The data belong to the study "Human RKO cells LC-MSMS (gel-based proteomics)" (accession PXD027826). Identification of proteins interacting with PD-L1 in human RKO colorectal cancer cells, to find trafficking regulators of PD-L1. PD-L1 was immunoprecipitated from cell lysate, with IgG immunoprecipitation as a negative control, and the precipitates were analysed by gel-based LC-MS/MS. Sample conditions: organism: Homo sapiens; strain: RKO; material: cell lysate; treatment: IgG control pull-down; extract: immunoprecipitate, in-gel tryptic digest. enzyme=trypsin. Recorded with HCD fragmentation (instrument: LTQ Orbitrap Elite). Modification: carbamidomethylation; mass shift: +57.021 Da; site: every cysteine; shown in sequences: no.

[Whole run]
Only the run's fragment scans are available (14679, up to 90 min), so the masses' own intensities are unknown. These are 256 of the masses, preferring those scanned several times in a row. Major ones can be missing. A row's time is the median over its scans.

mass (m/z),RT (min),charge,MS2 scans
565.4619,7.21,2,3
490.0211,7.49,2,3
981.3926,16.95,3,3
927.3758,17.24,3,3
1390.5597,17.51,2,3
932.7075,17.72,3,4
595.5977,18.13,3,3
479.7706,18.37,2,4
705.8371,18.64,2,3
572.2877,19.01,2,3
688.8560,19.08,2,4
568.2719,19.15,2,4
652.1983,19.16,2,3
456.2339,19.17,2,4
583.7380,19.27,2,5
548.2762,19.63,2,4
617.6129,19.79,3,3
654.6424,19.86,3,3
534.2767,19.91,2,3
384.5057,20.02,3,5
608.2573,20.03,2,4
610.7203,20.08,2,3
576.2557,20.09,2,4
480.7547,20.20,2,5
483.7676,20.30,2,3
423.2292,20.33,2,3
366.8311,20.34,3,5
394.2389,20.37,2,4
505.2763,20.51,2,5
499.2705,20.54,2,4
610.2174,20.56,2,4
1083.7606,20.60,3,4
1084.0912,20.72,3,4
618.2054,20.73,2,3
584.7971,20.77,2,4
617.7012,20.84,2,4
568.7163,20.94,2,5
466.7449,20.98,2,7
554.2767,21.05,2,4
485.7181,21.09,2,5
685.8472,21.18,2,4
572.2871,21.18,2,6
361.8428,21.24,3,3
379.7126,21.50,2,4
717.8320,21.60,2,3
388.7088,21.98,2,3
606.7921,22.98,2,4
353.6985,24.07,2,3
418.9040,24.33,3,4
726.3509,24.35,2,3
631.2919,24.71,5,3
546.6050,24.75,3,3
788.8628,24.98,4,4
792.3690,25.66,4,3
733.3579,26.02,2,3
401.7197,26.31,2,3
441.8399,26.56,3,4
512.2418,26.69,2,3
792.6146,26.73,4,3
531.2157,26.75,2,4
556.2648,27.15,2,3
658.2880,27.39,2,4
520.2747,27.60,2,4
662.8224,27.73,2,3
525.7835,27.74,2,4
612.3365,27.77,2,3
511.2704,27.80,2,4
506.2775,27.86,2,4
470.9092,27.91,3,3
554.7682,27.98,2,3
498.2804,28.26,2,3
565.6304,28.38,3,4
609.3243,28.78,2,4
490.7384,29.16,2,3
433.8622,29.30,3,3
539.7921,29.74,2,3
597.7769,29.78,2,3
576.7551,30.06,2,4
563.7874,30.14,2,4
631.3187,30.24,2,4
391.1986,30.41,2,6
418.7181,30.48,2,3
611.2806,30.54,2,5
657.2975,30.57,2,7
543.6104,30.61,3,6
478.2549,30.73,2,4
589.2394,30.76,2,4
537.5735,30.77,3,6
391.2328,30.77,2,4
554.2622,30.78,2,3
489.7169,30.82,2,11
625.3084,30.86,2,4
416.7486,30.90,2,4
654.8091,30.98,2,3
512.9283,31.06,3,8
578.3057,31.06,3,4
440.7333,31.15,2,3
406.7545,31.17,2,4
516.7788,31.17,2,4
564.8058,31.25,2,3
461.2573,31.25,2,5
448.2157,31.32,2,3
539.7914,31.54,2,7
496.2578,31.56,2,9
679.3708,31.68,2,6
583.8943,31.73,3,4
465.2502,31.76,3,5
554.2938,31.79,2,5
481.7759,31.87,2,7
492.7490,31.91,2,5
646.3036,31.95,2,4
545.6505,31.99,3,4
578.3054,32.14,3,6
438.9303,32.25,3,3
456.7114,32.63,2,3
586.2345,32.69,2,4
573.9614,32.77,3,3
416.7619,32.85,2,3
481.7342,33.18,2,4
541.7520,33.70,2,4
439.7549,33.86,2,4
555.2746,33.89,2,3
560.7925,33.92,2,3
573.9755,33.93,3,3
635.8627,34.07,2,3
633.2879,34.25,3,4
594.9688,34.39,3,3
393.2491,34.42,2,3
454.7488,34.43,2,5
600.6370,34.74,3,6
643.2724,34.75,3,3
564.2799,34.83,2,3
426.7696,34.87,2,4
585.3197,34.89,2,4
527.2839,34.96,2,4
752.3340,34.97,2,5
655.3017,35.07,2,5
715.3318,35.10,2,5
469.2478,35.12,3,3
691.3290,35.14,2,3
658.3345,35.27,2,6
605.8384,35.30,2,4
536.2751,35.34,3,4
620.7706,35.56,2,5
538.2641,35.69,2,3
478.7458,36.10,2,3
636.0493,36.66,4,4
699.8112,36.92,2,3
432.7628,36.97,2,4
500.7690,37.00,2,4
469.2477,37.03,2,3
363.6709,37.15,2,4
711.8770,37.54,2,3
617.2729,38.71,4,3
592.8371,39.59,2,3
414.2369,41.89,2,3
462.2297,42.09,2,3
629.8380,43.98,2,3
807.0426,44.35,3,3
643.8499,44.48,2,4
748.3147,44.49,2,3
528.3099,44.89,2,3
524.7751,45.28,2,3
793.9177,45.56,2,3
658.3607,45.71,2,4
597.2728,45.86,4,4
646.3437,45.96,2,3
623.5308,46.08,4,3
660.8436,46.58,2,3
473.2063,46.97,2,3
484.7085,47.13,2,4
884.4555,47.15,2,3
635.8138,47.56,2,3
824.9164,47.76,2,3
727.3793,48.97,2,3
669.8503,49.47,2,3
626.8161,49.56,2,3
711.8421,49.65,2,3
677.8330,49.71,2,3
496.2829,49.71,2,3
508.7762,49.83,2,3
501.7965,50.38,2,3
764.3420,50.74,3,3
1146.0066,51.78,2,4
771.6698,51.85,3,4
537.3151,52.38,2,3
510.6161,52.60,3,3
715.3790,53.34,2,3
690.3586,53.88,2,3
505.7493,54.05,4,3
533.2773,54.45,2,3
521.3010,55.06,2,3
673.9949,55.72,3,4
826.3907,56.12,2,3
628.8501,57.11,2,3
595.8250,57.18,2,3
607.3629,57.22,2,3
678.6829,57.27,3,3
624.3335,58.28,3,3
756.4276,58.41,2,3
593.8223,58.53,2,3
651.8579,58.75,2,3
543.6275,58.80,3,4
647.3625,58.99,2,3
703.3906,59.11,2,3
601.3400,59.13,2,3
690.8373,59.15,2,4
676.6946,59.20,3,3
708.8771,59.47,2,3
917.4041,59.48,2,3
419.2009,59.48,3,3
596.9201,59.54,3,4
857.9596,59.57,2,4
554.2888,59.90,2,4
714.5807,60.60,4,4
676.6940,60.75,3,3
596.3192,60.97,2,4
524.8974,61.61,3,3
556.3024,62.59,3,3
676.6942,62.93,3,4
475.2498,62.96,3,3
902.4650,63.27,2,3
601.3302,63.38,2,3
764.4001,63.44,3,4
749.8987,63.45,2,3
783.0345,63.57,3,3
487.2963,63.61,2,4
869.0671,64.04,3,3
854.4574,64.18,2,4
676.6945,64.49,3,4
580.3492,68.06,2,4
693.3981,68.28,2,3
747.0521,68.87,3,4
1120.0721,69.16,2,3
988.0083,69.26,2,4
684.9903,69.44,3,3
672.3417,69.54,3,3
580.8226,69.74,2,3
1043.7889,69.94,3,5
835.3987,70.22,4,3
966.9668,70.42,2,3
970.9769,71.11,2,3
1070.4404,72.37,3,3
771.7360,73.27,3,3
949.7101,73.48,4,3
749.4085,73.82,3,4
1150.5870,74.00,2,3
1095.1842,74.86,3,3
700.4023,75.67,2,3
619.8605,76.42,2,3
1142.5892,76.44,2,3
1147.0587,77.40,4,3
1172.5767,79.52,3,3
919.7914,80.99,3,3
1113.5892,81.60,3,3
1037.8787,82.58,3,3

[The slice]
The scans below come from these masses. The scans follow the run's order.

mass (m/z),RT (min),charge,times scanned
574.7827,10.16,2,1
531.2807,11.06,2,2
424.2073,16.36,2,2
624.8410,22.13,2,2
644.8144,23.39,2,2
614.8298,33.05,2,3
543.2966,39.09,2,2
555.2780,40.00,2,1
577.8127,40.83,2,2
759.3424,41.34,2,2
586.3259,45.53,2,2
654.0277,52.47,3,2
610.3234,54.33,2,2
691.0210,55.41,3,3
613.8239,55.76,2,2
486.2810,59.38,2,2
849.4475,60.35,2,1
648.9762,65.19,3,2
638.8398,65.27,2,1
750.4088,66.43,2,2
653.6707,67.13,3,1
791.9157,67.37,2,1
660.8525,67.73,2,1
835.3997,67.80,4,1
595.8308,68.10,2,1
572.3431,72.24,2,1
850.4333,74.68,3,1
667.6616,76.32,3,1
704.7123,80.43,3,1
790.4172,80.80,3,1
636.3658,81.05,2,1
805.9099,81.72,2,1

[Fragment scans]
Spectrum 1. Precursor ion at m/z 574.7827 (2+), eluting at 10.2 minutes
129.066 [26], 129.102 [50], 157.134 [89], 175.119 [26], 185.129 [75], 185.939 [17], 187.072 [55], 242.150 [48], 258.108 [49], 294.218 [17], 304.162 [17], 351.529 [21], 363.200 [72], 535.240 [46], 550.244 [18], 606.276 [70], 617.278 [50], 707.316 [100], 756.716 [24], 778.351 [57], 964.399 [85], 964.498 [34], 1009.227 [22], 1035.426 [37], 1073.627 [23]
Peak assignments: 175.119 [y1 +R]; 363.200 [y3 +TS]; 535.240 [y5 +GD]; 606.276 [y6 +A]; 707.316 [y7 +T]; 778.351 [y8 +A]; 964.399 [y10 +GE]; 1035.426 [y11 +A]; 185.129 [b2 +LA]; 242.150 [b3 +G]; 157.134 [a2]; 129.066 [int AG]; 187.072 [int GE]; 258.108 [int AGE]
Assignment: LAGEATAGDTSR (prob. 99%)

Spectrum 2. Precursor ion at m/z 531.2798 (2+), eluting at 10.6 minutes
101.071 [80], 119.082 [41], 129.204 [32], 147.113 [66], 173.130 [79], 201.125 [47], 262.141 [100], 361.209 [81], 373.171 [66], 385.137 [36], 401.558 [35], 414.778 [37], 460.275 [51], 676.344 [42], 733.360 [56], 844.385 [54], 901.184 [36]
Peak assignments: 147.113 [y1 +K]; 262.141 [y2 +D]; 361.209 [y3 +V]; 460.275 [y4 +V]; 676.344 [y6 +TD]; 733.360 [y7 +G]; 201.125 [b2 +VT]; 844.385 [y8-NH3]; 173.130 [a2]; 373.171 [int GTDV]; 101.071 [Imm-Q]
Assignment: VTQGTDVVDK (prob. 99%)

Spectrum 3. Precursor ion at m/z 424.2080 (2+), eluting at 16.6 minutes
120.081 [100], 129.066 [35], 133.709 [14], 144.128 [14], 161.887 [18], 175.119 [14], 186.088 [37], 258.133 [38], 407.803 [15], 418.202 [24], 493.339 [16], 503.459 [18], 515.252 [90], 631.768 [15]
Peak assignments: 175.119 [y1 +R]; 418.202 [y4 +GAD]; 515.252 [y5 +P]; 258.133 [y5^2]; 129.066 [b2 +AG]; 186.088 [b3 +G]; 120.081 [Imm-F]
Assignment: AGGFPGADR (prob. 99%)

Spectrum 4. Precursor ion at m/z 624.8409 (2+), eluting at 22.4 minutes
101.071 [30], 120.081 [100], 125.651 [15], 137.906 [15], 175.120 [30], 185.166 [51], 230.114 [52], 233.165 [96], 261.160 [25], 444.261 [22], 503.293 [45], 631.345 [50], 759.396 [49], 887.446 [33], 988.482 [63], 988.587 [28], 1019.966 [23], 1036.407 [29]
Peak assignments: 175.120 [y1 +R]; 503.293 [y5]; 631.345 [y6 +Q]; 759.396 [y7 +Q]; 887.446 [y8 +Q]; 988.482 [y9 +T]; 261.160 [b2 +IF]; 233.165 [a2]; 230.114 [int TQ]; 101.071 [Imm-Q]; 120.081 [Imm-F]
Assignment: IFTQQQTGVAR (prob. 99%)

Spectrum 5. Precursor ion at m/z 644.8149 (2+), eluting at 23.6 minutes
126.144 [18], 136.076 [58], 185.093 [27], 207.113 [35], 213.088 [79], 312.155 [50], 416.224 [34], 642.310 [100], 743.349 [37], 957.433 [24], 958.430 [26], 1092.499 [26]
Peak assignments: 416.224 [y4]; 642.310 [y6 +PE]; 743.349 [y7 +T]; 957.433 [y9 +DV]; 207.113 [a2]; 185.093 [int PD-CO]; 213.088 [int PD]; 312.155 [int PDV]; 136.076 [Imm-Y]; 958.430 [y9+i]
Assignment: YAPDVTPEPGSR (prob. 90%)

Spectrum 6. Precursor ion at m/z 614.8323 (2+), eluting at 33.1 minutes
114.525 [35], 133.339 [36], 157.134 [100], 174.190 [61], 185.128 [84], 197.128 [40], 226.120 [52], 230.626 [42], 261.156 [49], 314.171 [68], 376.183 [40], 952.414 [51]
Peak assignments: 261.156 [y2 +NK]; 376.183 [y3 +D]; 185.128 [b2 +LA]; 314.171 [b3 +E]; 157.134 [a2]
Assignment: LAELQQVADNK (prob. 90%)

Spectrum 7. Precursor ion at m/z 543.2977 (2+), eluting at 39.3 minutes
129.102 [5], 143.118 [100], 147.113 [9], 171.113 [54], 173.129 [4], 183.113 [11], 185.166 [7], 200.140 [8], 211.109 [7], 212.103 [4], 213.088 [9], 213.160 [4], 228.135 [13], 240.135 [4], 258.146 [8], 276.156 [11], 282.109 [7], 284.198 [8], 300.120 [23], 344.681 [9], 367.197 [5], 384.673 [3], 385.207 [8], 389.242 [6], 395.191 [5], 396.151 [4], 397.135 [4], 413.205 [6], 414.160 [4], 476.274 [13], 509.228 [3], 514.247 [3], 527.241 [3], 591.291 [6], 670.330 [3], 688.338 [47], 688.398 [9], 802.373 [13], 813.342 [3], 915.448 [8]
Peak assignments: 147.113 [y1 +K]; 276.156 [y2 +E]; 389.242 [y3 +L]; 476.274 [y4 +S]; 344.681 [y6^2 +PD]; 171.113 [b2 +AV]; 284.198 [b3 +L]; 129.102 [y1-H2O]; 258.146 [y2-H2O]; 143.118 [a2]; 185.166 [int VL-CO]; 200.140 [int LN-CO]; 212.103 [int NP]; 213.088 [int PD]; 213.160 [int VL]; 228.135 [int LN]; 282.109 [int PDS-H2O]; 300.120 [int PDS]; 413.205 [int PDSL]; 414.160 [int NPDS]
Assignment: AVLNPDSLEK (prob. 99%)

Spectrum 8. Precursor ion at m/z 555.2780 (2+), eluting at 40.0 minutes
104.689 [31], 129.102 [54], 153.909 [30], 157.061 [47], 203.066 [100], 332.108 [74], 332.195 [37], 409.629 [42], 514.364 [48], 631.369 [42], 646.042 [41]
Peak assignments: 332.195 [y3 +ANK]; 631.369 [y6 +VSI]; 203.066 [b2 +SD]; 332.108 [b3 +E]; 129.102 [y1-H2O]
Assignment: SDEFVSIANK (prob. 90%)

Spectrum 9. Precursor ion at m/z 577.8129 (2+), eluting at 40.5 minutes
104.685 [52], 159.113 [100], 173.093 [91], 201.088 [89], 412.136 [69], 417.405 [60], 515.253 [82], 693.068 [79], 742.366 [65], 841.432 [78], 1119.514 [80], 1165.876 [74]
Peak assignments: 515.253 [y4]; 742.366 [y6 +NL]; 841.432 [y7 +V]; 201.088 [b2 +EA]; 173.093 [a2]
Assignment: EAIVNLPENR (prob. 90%)

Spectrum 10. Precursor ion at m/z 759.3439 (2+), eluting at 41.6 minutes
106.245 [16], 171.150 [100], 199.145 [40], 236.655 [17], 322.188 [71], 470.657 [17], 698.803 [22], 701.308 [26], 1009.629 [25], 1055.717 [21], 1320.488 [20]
Peak assignments: 322.188 [y2 +FR]; 701.308 [y5 +TYD]; 199.145 [b2 +VV]; 171.150 [a2]
Assignment: VVEGTDTDTYDFR (prob. 90%)

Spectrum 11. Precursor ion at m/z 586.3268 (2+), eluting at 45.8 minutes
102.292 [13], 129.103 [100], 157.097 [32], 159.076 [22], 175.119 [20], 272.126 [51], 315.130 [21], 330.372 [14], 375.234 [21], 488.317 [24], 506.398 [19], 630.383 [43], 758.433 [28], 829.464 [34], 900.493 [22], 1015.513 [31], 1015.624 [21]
Peak assignments: 175.119 [y1 +R]; 375.234 [y3 +LS]; 488.317 [y4 +L]; 630.383 [y6 +AA]; 758.433 [y7 +Q]; 829.464 [y8 +A]; 900.493 [y9 +A]; 1015.513 [y10 +D]; 157.097 [b2 +GV]; 272.126 [b3 +D]; 129.103 [a2]
Assignment: GVDAAQAALLSR (prob. 99%)

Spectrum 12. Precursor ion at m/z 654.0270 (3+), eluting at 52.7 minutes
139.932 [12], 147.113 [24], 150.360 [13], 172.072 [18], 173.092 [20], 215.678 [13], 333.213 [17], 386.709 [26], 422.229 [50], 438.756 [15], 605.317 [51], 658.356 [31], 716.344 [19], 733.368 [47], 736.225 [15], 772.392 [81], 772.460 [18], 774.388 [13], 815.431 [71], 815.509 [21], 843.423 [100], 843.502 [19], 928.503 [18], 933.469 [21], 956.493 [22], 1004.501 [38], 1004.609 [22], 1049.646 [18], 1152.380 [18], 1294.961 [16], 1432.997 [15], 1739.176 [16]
Peak assignments: 147.113 [y1 +K]; 333.213 [y3 +SV]; 605.317 [y6 +SNA]; 733.368 [y7 +Q]; 933.469 [y9 +TV]; 1004.501 [y10 +A]; 658.356 [b6]; 772.392 [b7 +N]; 386.709 [b7^2]; 843.423 [b8 +A]; 422.229 [b8^2]; 956.493 [b9 +I]; 716.344 [y7-NH3]; 815.431 [y8-NH3]; 172.072 [int GN]; 173.092 [int AT]
Assignment: RPIYAGNAIATVQSNASVK (prob. 99%)

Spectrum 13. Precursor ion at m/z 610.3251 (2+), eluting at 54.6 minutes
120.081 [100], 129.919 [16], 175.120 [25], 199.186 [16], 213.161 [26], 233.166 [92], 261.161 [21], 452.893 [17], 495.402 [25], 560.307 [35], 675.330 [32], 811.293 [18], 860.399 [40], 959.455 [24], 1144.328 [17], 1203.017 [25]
Peak assignments: 175.120 [y1 +R]; 560.307 [y6]; 675.330 [y7 +D]; 860.399 [y9 +NA]; 959.455 [y10 +V]; 261.161 [b2 +FL]; 233.166 [a2]; 213.161 [int LV]; 120.081 [Imm-F]
Assignment: FLVNADGSLGAR (prob. 90%)

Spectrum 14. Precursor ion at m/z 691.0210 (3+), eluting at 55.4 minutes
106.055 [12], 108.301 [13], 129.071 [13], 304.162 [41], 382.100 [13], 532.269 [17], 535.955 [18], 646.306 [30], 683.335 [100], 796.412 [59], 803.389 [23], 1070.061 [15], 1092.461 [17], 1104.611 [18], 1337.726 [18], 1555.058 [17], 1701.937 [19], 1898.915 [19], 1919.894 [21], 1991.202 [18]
Peak assignments: 304.162 [y2 +ER]; 532.269 [y4 +ID]; 646.306 [y5 +N]; 683.335 [b6]; 796.412 [b7 +L]
Assignment: RPVTNDLLASDSGVNIDER (prob. 90%)

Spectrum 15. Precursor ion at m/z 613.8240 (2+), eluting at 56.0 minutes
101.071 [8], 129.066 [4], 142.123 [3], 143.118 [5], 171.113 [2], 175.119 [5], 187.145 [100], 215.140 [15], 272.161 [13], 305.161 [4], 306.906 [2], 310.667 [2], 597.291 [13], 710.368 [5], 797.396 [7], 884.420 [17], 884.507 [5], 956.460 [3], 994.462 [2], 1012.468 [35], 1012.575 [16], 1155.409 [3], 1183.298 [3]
Peak assignments: 175.119 [y1 +R]; 597.291 [y5]; 710.368 [y6 +I]; 797.396 [y7 +S]; 884.420 [y8 +S]; 1012.468 [y10 +GA]; 215.140 [b2 +TL]; 272.161 [b3 +G]; 305.161 [y2-NH3]; 994.462 [y10-H2O]; 187.145 [a2]; 101.071 [int GA-CO]; 129.066 [int GA]; 143.118 [int LG-CO]; 171.113 [int LG]
Assignment: TLGASSITSSFR (prob. 99%)

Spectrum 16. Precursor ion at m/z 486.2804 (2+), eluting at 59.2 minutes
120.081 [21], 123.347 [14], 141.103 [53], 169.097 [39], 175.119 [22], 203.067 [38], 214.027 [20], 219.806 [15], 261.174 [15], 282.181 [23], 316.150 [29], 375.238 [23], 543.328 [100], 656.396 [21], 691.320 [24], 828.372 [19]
Peak assignments: 175.119 [y1 +R]; 375.238 [y3 +LS]; 543.328 [y5 +PA]; 203.067 [b2 +SD]; 316.150 [b3 +L]; 141.103 [int PA-CO]; 169.097 [int PA]; 282.181 [int LPA]
Assignment: SDLLPALSR (prob. 99%)

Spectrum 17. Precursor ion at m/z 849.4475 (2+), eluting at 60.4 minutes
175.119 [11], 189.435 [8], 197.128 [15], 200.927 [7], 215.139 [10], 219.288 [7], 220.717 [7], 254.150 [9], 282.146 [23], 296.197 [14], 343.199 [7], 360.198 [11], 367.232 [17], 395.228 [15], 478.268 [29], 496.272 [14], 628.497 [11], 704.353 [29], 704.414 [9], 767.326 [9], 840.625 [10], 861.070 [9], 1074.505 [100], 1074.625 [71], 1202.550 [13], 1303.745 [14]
Peak assignments: -
Assignment: unidentified

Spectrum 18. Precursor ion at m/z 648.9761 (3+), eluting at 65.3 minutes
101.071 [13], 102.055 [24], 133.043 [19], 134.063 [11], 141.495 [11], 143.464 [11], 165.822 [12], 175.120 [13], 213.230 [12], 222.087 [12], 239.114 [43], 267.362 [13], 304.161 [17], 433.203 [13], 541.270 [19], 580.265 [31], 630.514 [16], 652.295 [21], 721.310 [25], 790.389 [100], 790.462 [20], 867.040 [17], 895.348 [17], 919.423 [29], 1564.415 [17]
Peak assignments: 175.120 [y1 +R]; 304.161 [y2 +E]; 433.203 [y3 +E]; 580.265 [y4 +F]; 790.389 [y6 +PL]; 919.423 [y7 +E]; 239.114 [b2 +TH]; 652.295 [b6]; 895.348 [b8-H2O]; 101.071 [Imm-Q]; 102.055 [Imm-E]; 133.043 [Imm-C(cam)]
Assignment: THIGDQCTIEPLFEER (prob. 99%)

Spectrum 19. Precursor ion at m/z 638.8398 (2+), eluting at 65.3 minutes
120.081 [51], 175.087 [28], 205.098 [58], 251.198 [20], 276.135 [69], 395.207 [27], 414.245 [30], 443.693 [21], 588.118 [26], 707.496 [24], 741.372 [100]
Peak assignments: 414.245 [y4]; 741.372 [y7 +PTE]; 205.098 [b2 +FG]; 276.135 [b3 +A]; 120.081 [Imm-F]
Assignment: FGAFLPTEPAAR (prob. 90%)

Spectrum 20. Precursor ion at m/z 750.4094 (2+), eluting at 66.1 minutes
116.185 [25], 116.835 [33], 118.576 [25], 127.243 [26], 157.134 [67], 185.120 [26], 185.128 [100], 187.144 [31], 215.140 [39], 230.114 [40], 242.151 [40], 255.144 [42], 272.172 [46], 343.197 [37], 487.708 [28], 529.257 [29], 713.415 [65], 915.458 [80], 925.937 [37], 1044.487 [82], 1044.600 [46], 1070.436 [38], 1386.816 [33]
Peak assignments: 272.172 [y2 +PR]; 713.415 [y6]; 185.128 [b2 +IA]; 242.151 [b3 +G]; 343.197 [b4 +T]; 255.144 [y2-NH3]; 157.134 [a2]; 187.144 [int TL-CO]; 215.140 [int TL]; 230.114 [int AGT]
Assignment: IAGTLESDLTLNPR (prob. 90%)

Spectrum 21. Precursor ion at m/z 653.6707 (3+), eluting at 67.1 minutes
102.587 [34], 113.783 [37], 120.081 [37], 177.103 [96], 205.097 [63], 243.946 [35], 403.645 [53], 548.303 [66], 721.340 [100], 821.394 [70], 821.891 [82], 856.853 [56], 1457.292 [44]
Peak assignments: 548.303 [y9^2]; 721.340 [y12^2 +GCE]; 821.394 [y14^2 +SI]; 205.097 [b2 +GF]; 177.103 [a2]; 120.081 [Imm-F]; 821.891 [y14^2+i]
Assignment: GFISIGCEPCTRPVLPR (prob. 90%)

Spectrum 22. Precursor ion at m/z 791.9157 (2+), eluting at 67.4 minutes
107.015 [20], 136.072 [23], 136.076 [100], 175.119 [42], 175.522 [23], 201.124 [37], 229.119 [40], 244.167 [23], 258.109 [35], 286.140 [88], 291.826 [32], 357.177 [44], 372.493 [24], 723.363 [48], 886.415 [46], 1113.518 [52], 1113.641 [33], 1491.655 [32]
Peak assignments: 175.119 [y1 +R]; 229.119 [b2 +VE]; 286.140 [b3 +G]; 357.177 [b4 +A]; 201.124 [a2]; 258.109 [int EGA]; 136.076 [Imm-Y]
Assignment: VEGAINLYGTNIYR (prob. 90%)

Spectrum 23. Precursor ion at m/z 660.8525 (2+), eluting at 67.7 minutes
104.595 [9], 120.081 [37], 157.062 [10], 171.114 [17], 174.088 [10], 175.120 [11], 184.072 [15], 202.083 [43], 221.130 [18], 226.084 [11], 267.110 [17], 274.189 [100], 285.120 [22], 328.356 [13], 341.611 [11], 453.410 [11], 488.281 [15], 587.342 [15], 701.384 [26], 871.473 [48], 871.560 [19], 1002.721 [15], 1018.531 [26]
Peak assignments: 175.120 [y1 +R]; 274.189 [y2 +V]; 488.281 [y4 +VD]; 587.342 [y5 +V]; 701.384 [y6 +N]; 871.473 [y8 +GL]; 1018.531 [y9 +F]; 202.083 [b2 +NS]; 184.072 [b2-H2O]; 285.120 [b3-H2O]; 174.088 [a2]; 171.114 [int GL]; 120.081 [Imm-F]
Assignment: NSTFGLNVVDVR (prob. 99%)

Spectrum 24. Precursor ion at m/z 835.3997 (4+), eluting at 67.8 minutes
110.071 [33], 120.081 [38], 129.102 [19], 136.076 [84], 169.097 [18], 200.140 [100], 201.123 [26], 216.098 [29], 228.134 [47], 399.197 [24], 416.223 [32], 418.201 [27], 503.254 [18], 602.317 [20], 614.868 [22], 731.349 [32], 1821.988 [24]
Peak assignments: 418.201 [y7^2]; 503.254 [y9^2 +IG]; 228.134 [b2 +NL]; 129.102 [y1-H2O]; 200.140 [a2]; 169.097 [int PA]; 201.123 [int SI]; 216.098 [int TN]; 110.071 [Imm-H]; 120.081 [Imm-F]; 136.076 [Imm-Y]
Assignment: NLADFMAQYPATNVEVAGHTDSIGPDAYNQK picked at isotope +1 (prob. 55%)

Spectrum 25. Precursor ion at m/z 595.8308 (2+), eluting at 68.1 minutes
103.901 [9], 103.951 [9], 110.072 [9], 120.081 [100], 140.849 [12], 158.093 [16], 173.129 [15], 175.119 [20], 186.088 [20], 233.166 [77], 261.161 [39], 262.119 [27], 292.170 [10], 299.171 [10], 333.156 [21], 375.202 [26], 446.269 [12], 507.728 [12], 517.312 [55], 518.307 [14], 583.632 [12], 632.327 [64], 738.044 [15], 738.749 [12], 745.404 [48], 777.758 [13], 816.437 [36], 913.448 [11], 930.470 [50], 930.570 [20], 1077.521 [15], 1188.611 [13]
Peak assignments: 175.119 [y1 +R]; 446.269 [y4 +SLA]; 517.312 [y5 +A]; 632.327 [y6 +D]; 816.437 [y8 +AL]; 930.470 [y9 +N]; 261.161 [b2 +LF]; 375.202 [b3 +N]; 745.404 [b7]; 158.093 [y1-NH3]; 913.448 [y9-NH3]; 233.166 [a2]; 186.088 [int NA]; 262.119 [int FN]; 299.171 [int NAL]; 333.156 [int FNA]; 120.081 [Imm-F]; 518.307 [y5+i]
Assignment: LFNALDASLAR (prob. 99%)

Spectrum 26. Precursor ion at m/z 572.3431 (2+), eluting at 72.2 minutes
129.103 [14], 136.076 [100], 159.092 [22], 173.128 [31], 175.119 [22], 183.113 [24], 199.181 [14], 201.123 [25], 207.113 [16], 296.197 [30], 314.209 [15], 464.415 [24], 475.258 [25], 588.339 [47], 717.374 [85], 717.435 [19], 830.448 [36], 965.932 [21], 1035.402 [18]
Peak assignments: 175.119 [y1 +R]; 475.258 [y4 +AQT]; 588.339 [y5 +L]; 717.374 [y6 +E]; 830.448 [y7 +I]; 201.123 [b2 +LS]; 314.209 [b3 +L]; 183.113 [b2-H2O]; 296.197 [b3-H2O]; 173.128 [a2]
Assignment: LSLIELAQTR (prob. 99%)

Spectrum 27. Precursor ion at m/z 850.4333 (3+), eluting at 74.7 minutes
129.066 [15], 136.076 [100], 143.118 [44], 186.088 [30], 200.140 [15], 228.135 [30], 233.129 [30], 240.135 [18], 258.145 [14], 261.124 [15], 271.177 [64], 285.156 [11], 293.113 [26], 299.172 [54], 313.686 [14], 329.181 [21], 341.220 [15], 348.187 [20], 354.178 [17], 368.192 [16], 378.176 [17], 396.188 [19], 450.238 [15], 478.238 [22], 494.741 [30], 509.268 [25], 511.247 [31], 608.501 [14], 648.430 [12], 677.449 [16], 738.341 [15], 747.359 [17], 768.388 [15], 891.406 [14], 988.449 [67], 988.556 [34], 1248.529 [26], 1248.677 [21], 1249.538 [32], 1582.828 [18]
Peak assignments: 348.187 [y4]; 511.247 [y5 +Y]; 747.359 [y7 +HV]; 891.406 [y9 +GS]; 988.449 [y10 +P]; 494.741 [y10^2]; 129.066 [b2 +GA]; 186.088 [b3 +G]; 299.172 [b4 +I]; 509.268 [b6-NH3]; 271.177 [a4]; 240.135 [int LGS-H2O]; 258.145 [int LGS]; 285.156 [int NLG]; 329.181 [int GSIA]; 341.220 [int IIN]; 478.238 [int PGSHV]; 136.076 [Imm-Y]
Assignment: GAGIINLGSIAGNYPYPGSHVYGGSK (prob. 90%)

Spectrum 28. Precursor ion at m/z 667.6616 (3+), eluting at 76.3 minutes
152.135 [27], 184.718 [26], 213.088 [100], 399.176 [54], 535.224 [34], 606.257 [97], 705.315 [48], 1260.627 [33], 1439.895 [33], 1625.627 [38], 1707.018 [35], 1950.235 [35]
Peak assignments: 535.224 [y4]; 606.257 [y5 +A]; 705.315 [y6 +V]; 399.176 [b4]; 213.088 [int PD]
Assignment: GFGHICISVPDIVAACER (prob. 60%)

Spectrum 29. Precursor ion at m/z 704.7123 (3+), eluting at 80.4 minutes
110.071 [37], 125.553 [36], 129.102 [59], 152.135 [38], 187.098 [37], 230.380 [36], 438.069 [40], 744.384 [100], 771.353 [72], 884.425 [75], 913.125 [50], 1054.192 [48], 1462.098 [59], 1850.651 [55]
Peak assignments: 744.384 [y6]; 771.353 [b7]; 884.425 [b8 +L]
Assignment: KPELDGMLVAQSVAQQLER (prob. 60%)

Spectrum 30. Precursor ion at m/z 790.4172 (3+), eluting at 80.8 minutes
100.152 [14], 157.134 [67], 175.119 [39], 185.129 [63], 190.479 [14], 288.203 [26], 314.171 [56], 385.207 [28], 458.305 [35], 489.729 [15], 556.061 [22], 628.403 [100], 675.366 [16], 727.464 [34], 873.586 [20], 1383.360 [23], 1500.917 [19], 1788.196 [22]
Peak assignments: 175.119 [y1 +R]; 288.203 [y2 +L]; 458.305 [y4 +AV]; 628.403 [y6 +GI]; 727.464 [y7 +V]; 185.129 [b2 +AL]; 314.171 [b3 +E]; 385.207 [b4 +A]; 157.134 [a2]
Assignment: ALEALTDLTGDNADQNVGIAVLR (prob. 90%)

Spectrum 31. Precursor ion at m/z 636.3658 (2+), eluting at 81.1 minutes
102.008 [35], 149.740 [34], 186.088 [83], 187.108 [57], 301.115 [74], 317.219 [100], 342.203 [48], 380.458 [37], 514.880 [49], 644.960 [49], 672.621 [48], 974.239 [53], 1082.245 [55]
Peak assignments: 317.219 [y3 +LGK]; 186.088 [b2 +AN]; 301.115 [b3 +D]; 187.108 [y2-NH3]; 342.203 [int DLL]
Assignment: ANDVDLLTILGK (prob. 90%)

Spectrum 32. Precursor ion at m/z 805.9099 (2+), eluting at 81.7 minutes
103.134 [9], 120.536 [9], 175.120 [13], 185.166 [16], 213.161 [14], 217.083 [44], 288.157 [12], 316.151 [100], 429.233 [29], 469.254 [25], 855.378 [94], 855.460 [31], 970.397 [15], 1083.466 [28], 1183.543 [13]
Peak assignments: 175.120 [y1 +R]; 469.254 [y3 +FF]; 855.378 [y7]; 970.397 [y8 +D]; 217.083 [b2 +TD]; 316.151 [b3 +V]; 429.233 [b4 +L]; 288.157 [a3]; 185.166 [int VL-CO]; 213.161 [int VL]
Assignment: TDVLVLDPSSDFFR (prob. 99%)

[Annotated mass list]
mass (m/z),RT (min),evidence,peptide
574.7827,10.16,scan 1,LAGEATAGDTSR
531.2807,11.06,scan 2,VTQGTDVVDK
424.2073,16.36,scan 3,AGGFPGADR
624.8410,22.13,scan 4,IFTQQQTGVAR
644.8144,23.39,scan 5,YAPDVTPEPGSR
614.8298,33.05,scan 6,LAELQQVADNK
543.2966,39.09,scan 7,AVLNPDSLEK
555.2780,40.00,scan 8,SDEFVSIANK
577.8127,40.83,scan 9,EAIVNLPENR
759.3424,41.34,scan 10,VVEGTDTDTYDFR
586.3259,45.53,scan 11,GVDAAQAALLSR
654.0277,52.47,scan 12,RPIYAGNAIATVQSNASVK
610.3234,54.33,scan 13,FLVNADGSLGAR
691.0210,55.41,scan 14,RPVTNDLLASDSGVNIDER
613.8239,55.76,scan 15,TLGASSITSSFR
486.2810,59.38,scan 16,SDLLPALSR
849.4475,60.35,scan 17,unknown
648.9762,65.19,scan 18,THIGDQCTIEPLFEER
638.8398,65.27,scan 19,FGAFLPTEPAAR
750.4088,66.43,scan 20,IAGTLESDLTLNPR
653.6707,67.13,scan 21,GFISIGCEPCTRPVLPR
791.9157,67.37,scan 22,VEGAINLYGTNIYR
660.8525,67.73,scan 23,NSTFGLNVVDVR
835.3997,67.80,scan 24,NLADFMAQYPATNVEVAGHTDSIGPDAYNQK picked at isotope +1 (uncertain)
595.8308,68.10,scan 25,LFNALDASLAR
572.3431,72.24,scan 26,LSLIELAQTR
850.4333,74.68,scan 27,GAGIINLGSIAGNYPYPGSHVYGGSK
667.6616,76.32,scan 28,GFGHICISVPDIVAACER (uncertain)
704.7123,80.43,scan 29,KPELDGMLVAQSVAQQLER (uncertain)
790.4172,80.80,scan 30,ALEALTDLTGDNADQNVGIAVLR
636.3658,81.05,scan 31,ANDVDLLTILGK
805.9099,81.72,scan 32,TDVLVLDPSSDFFR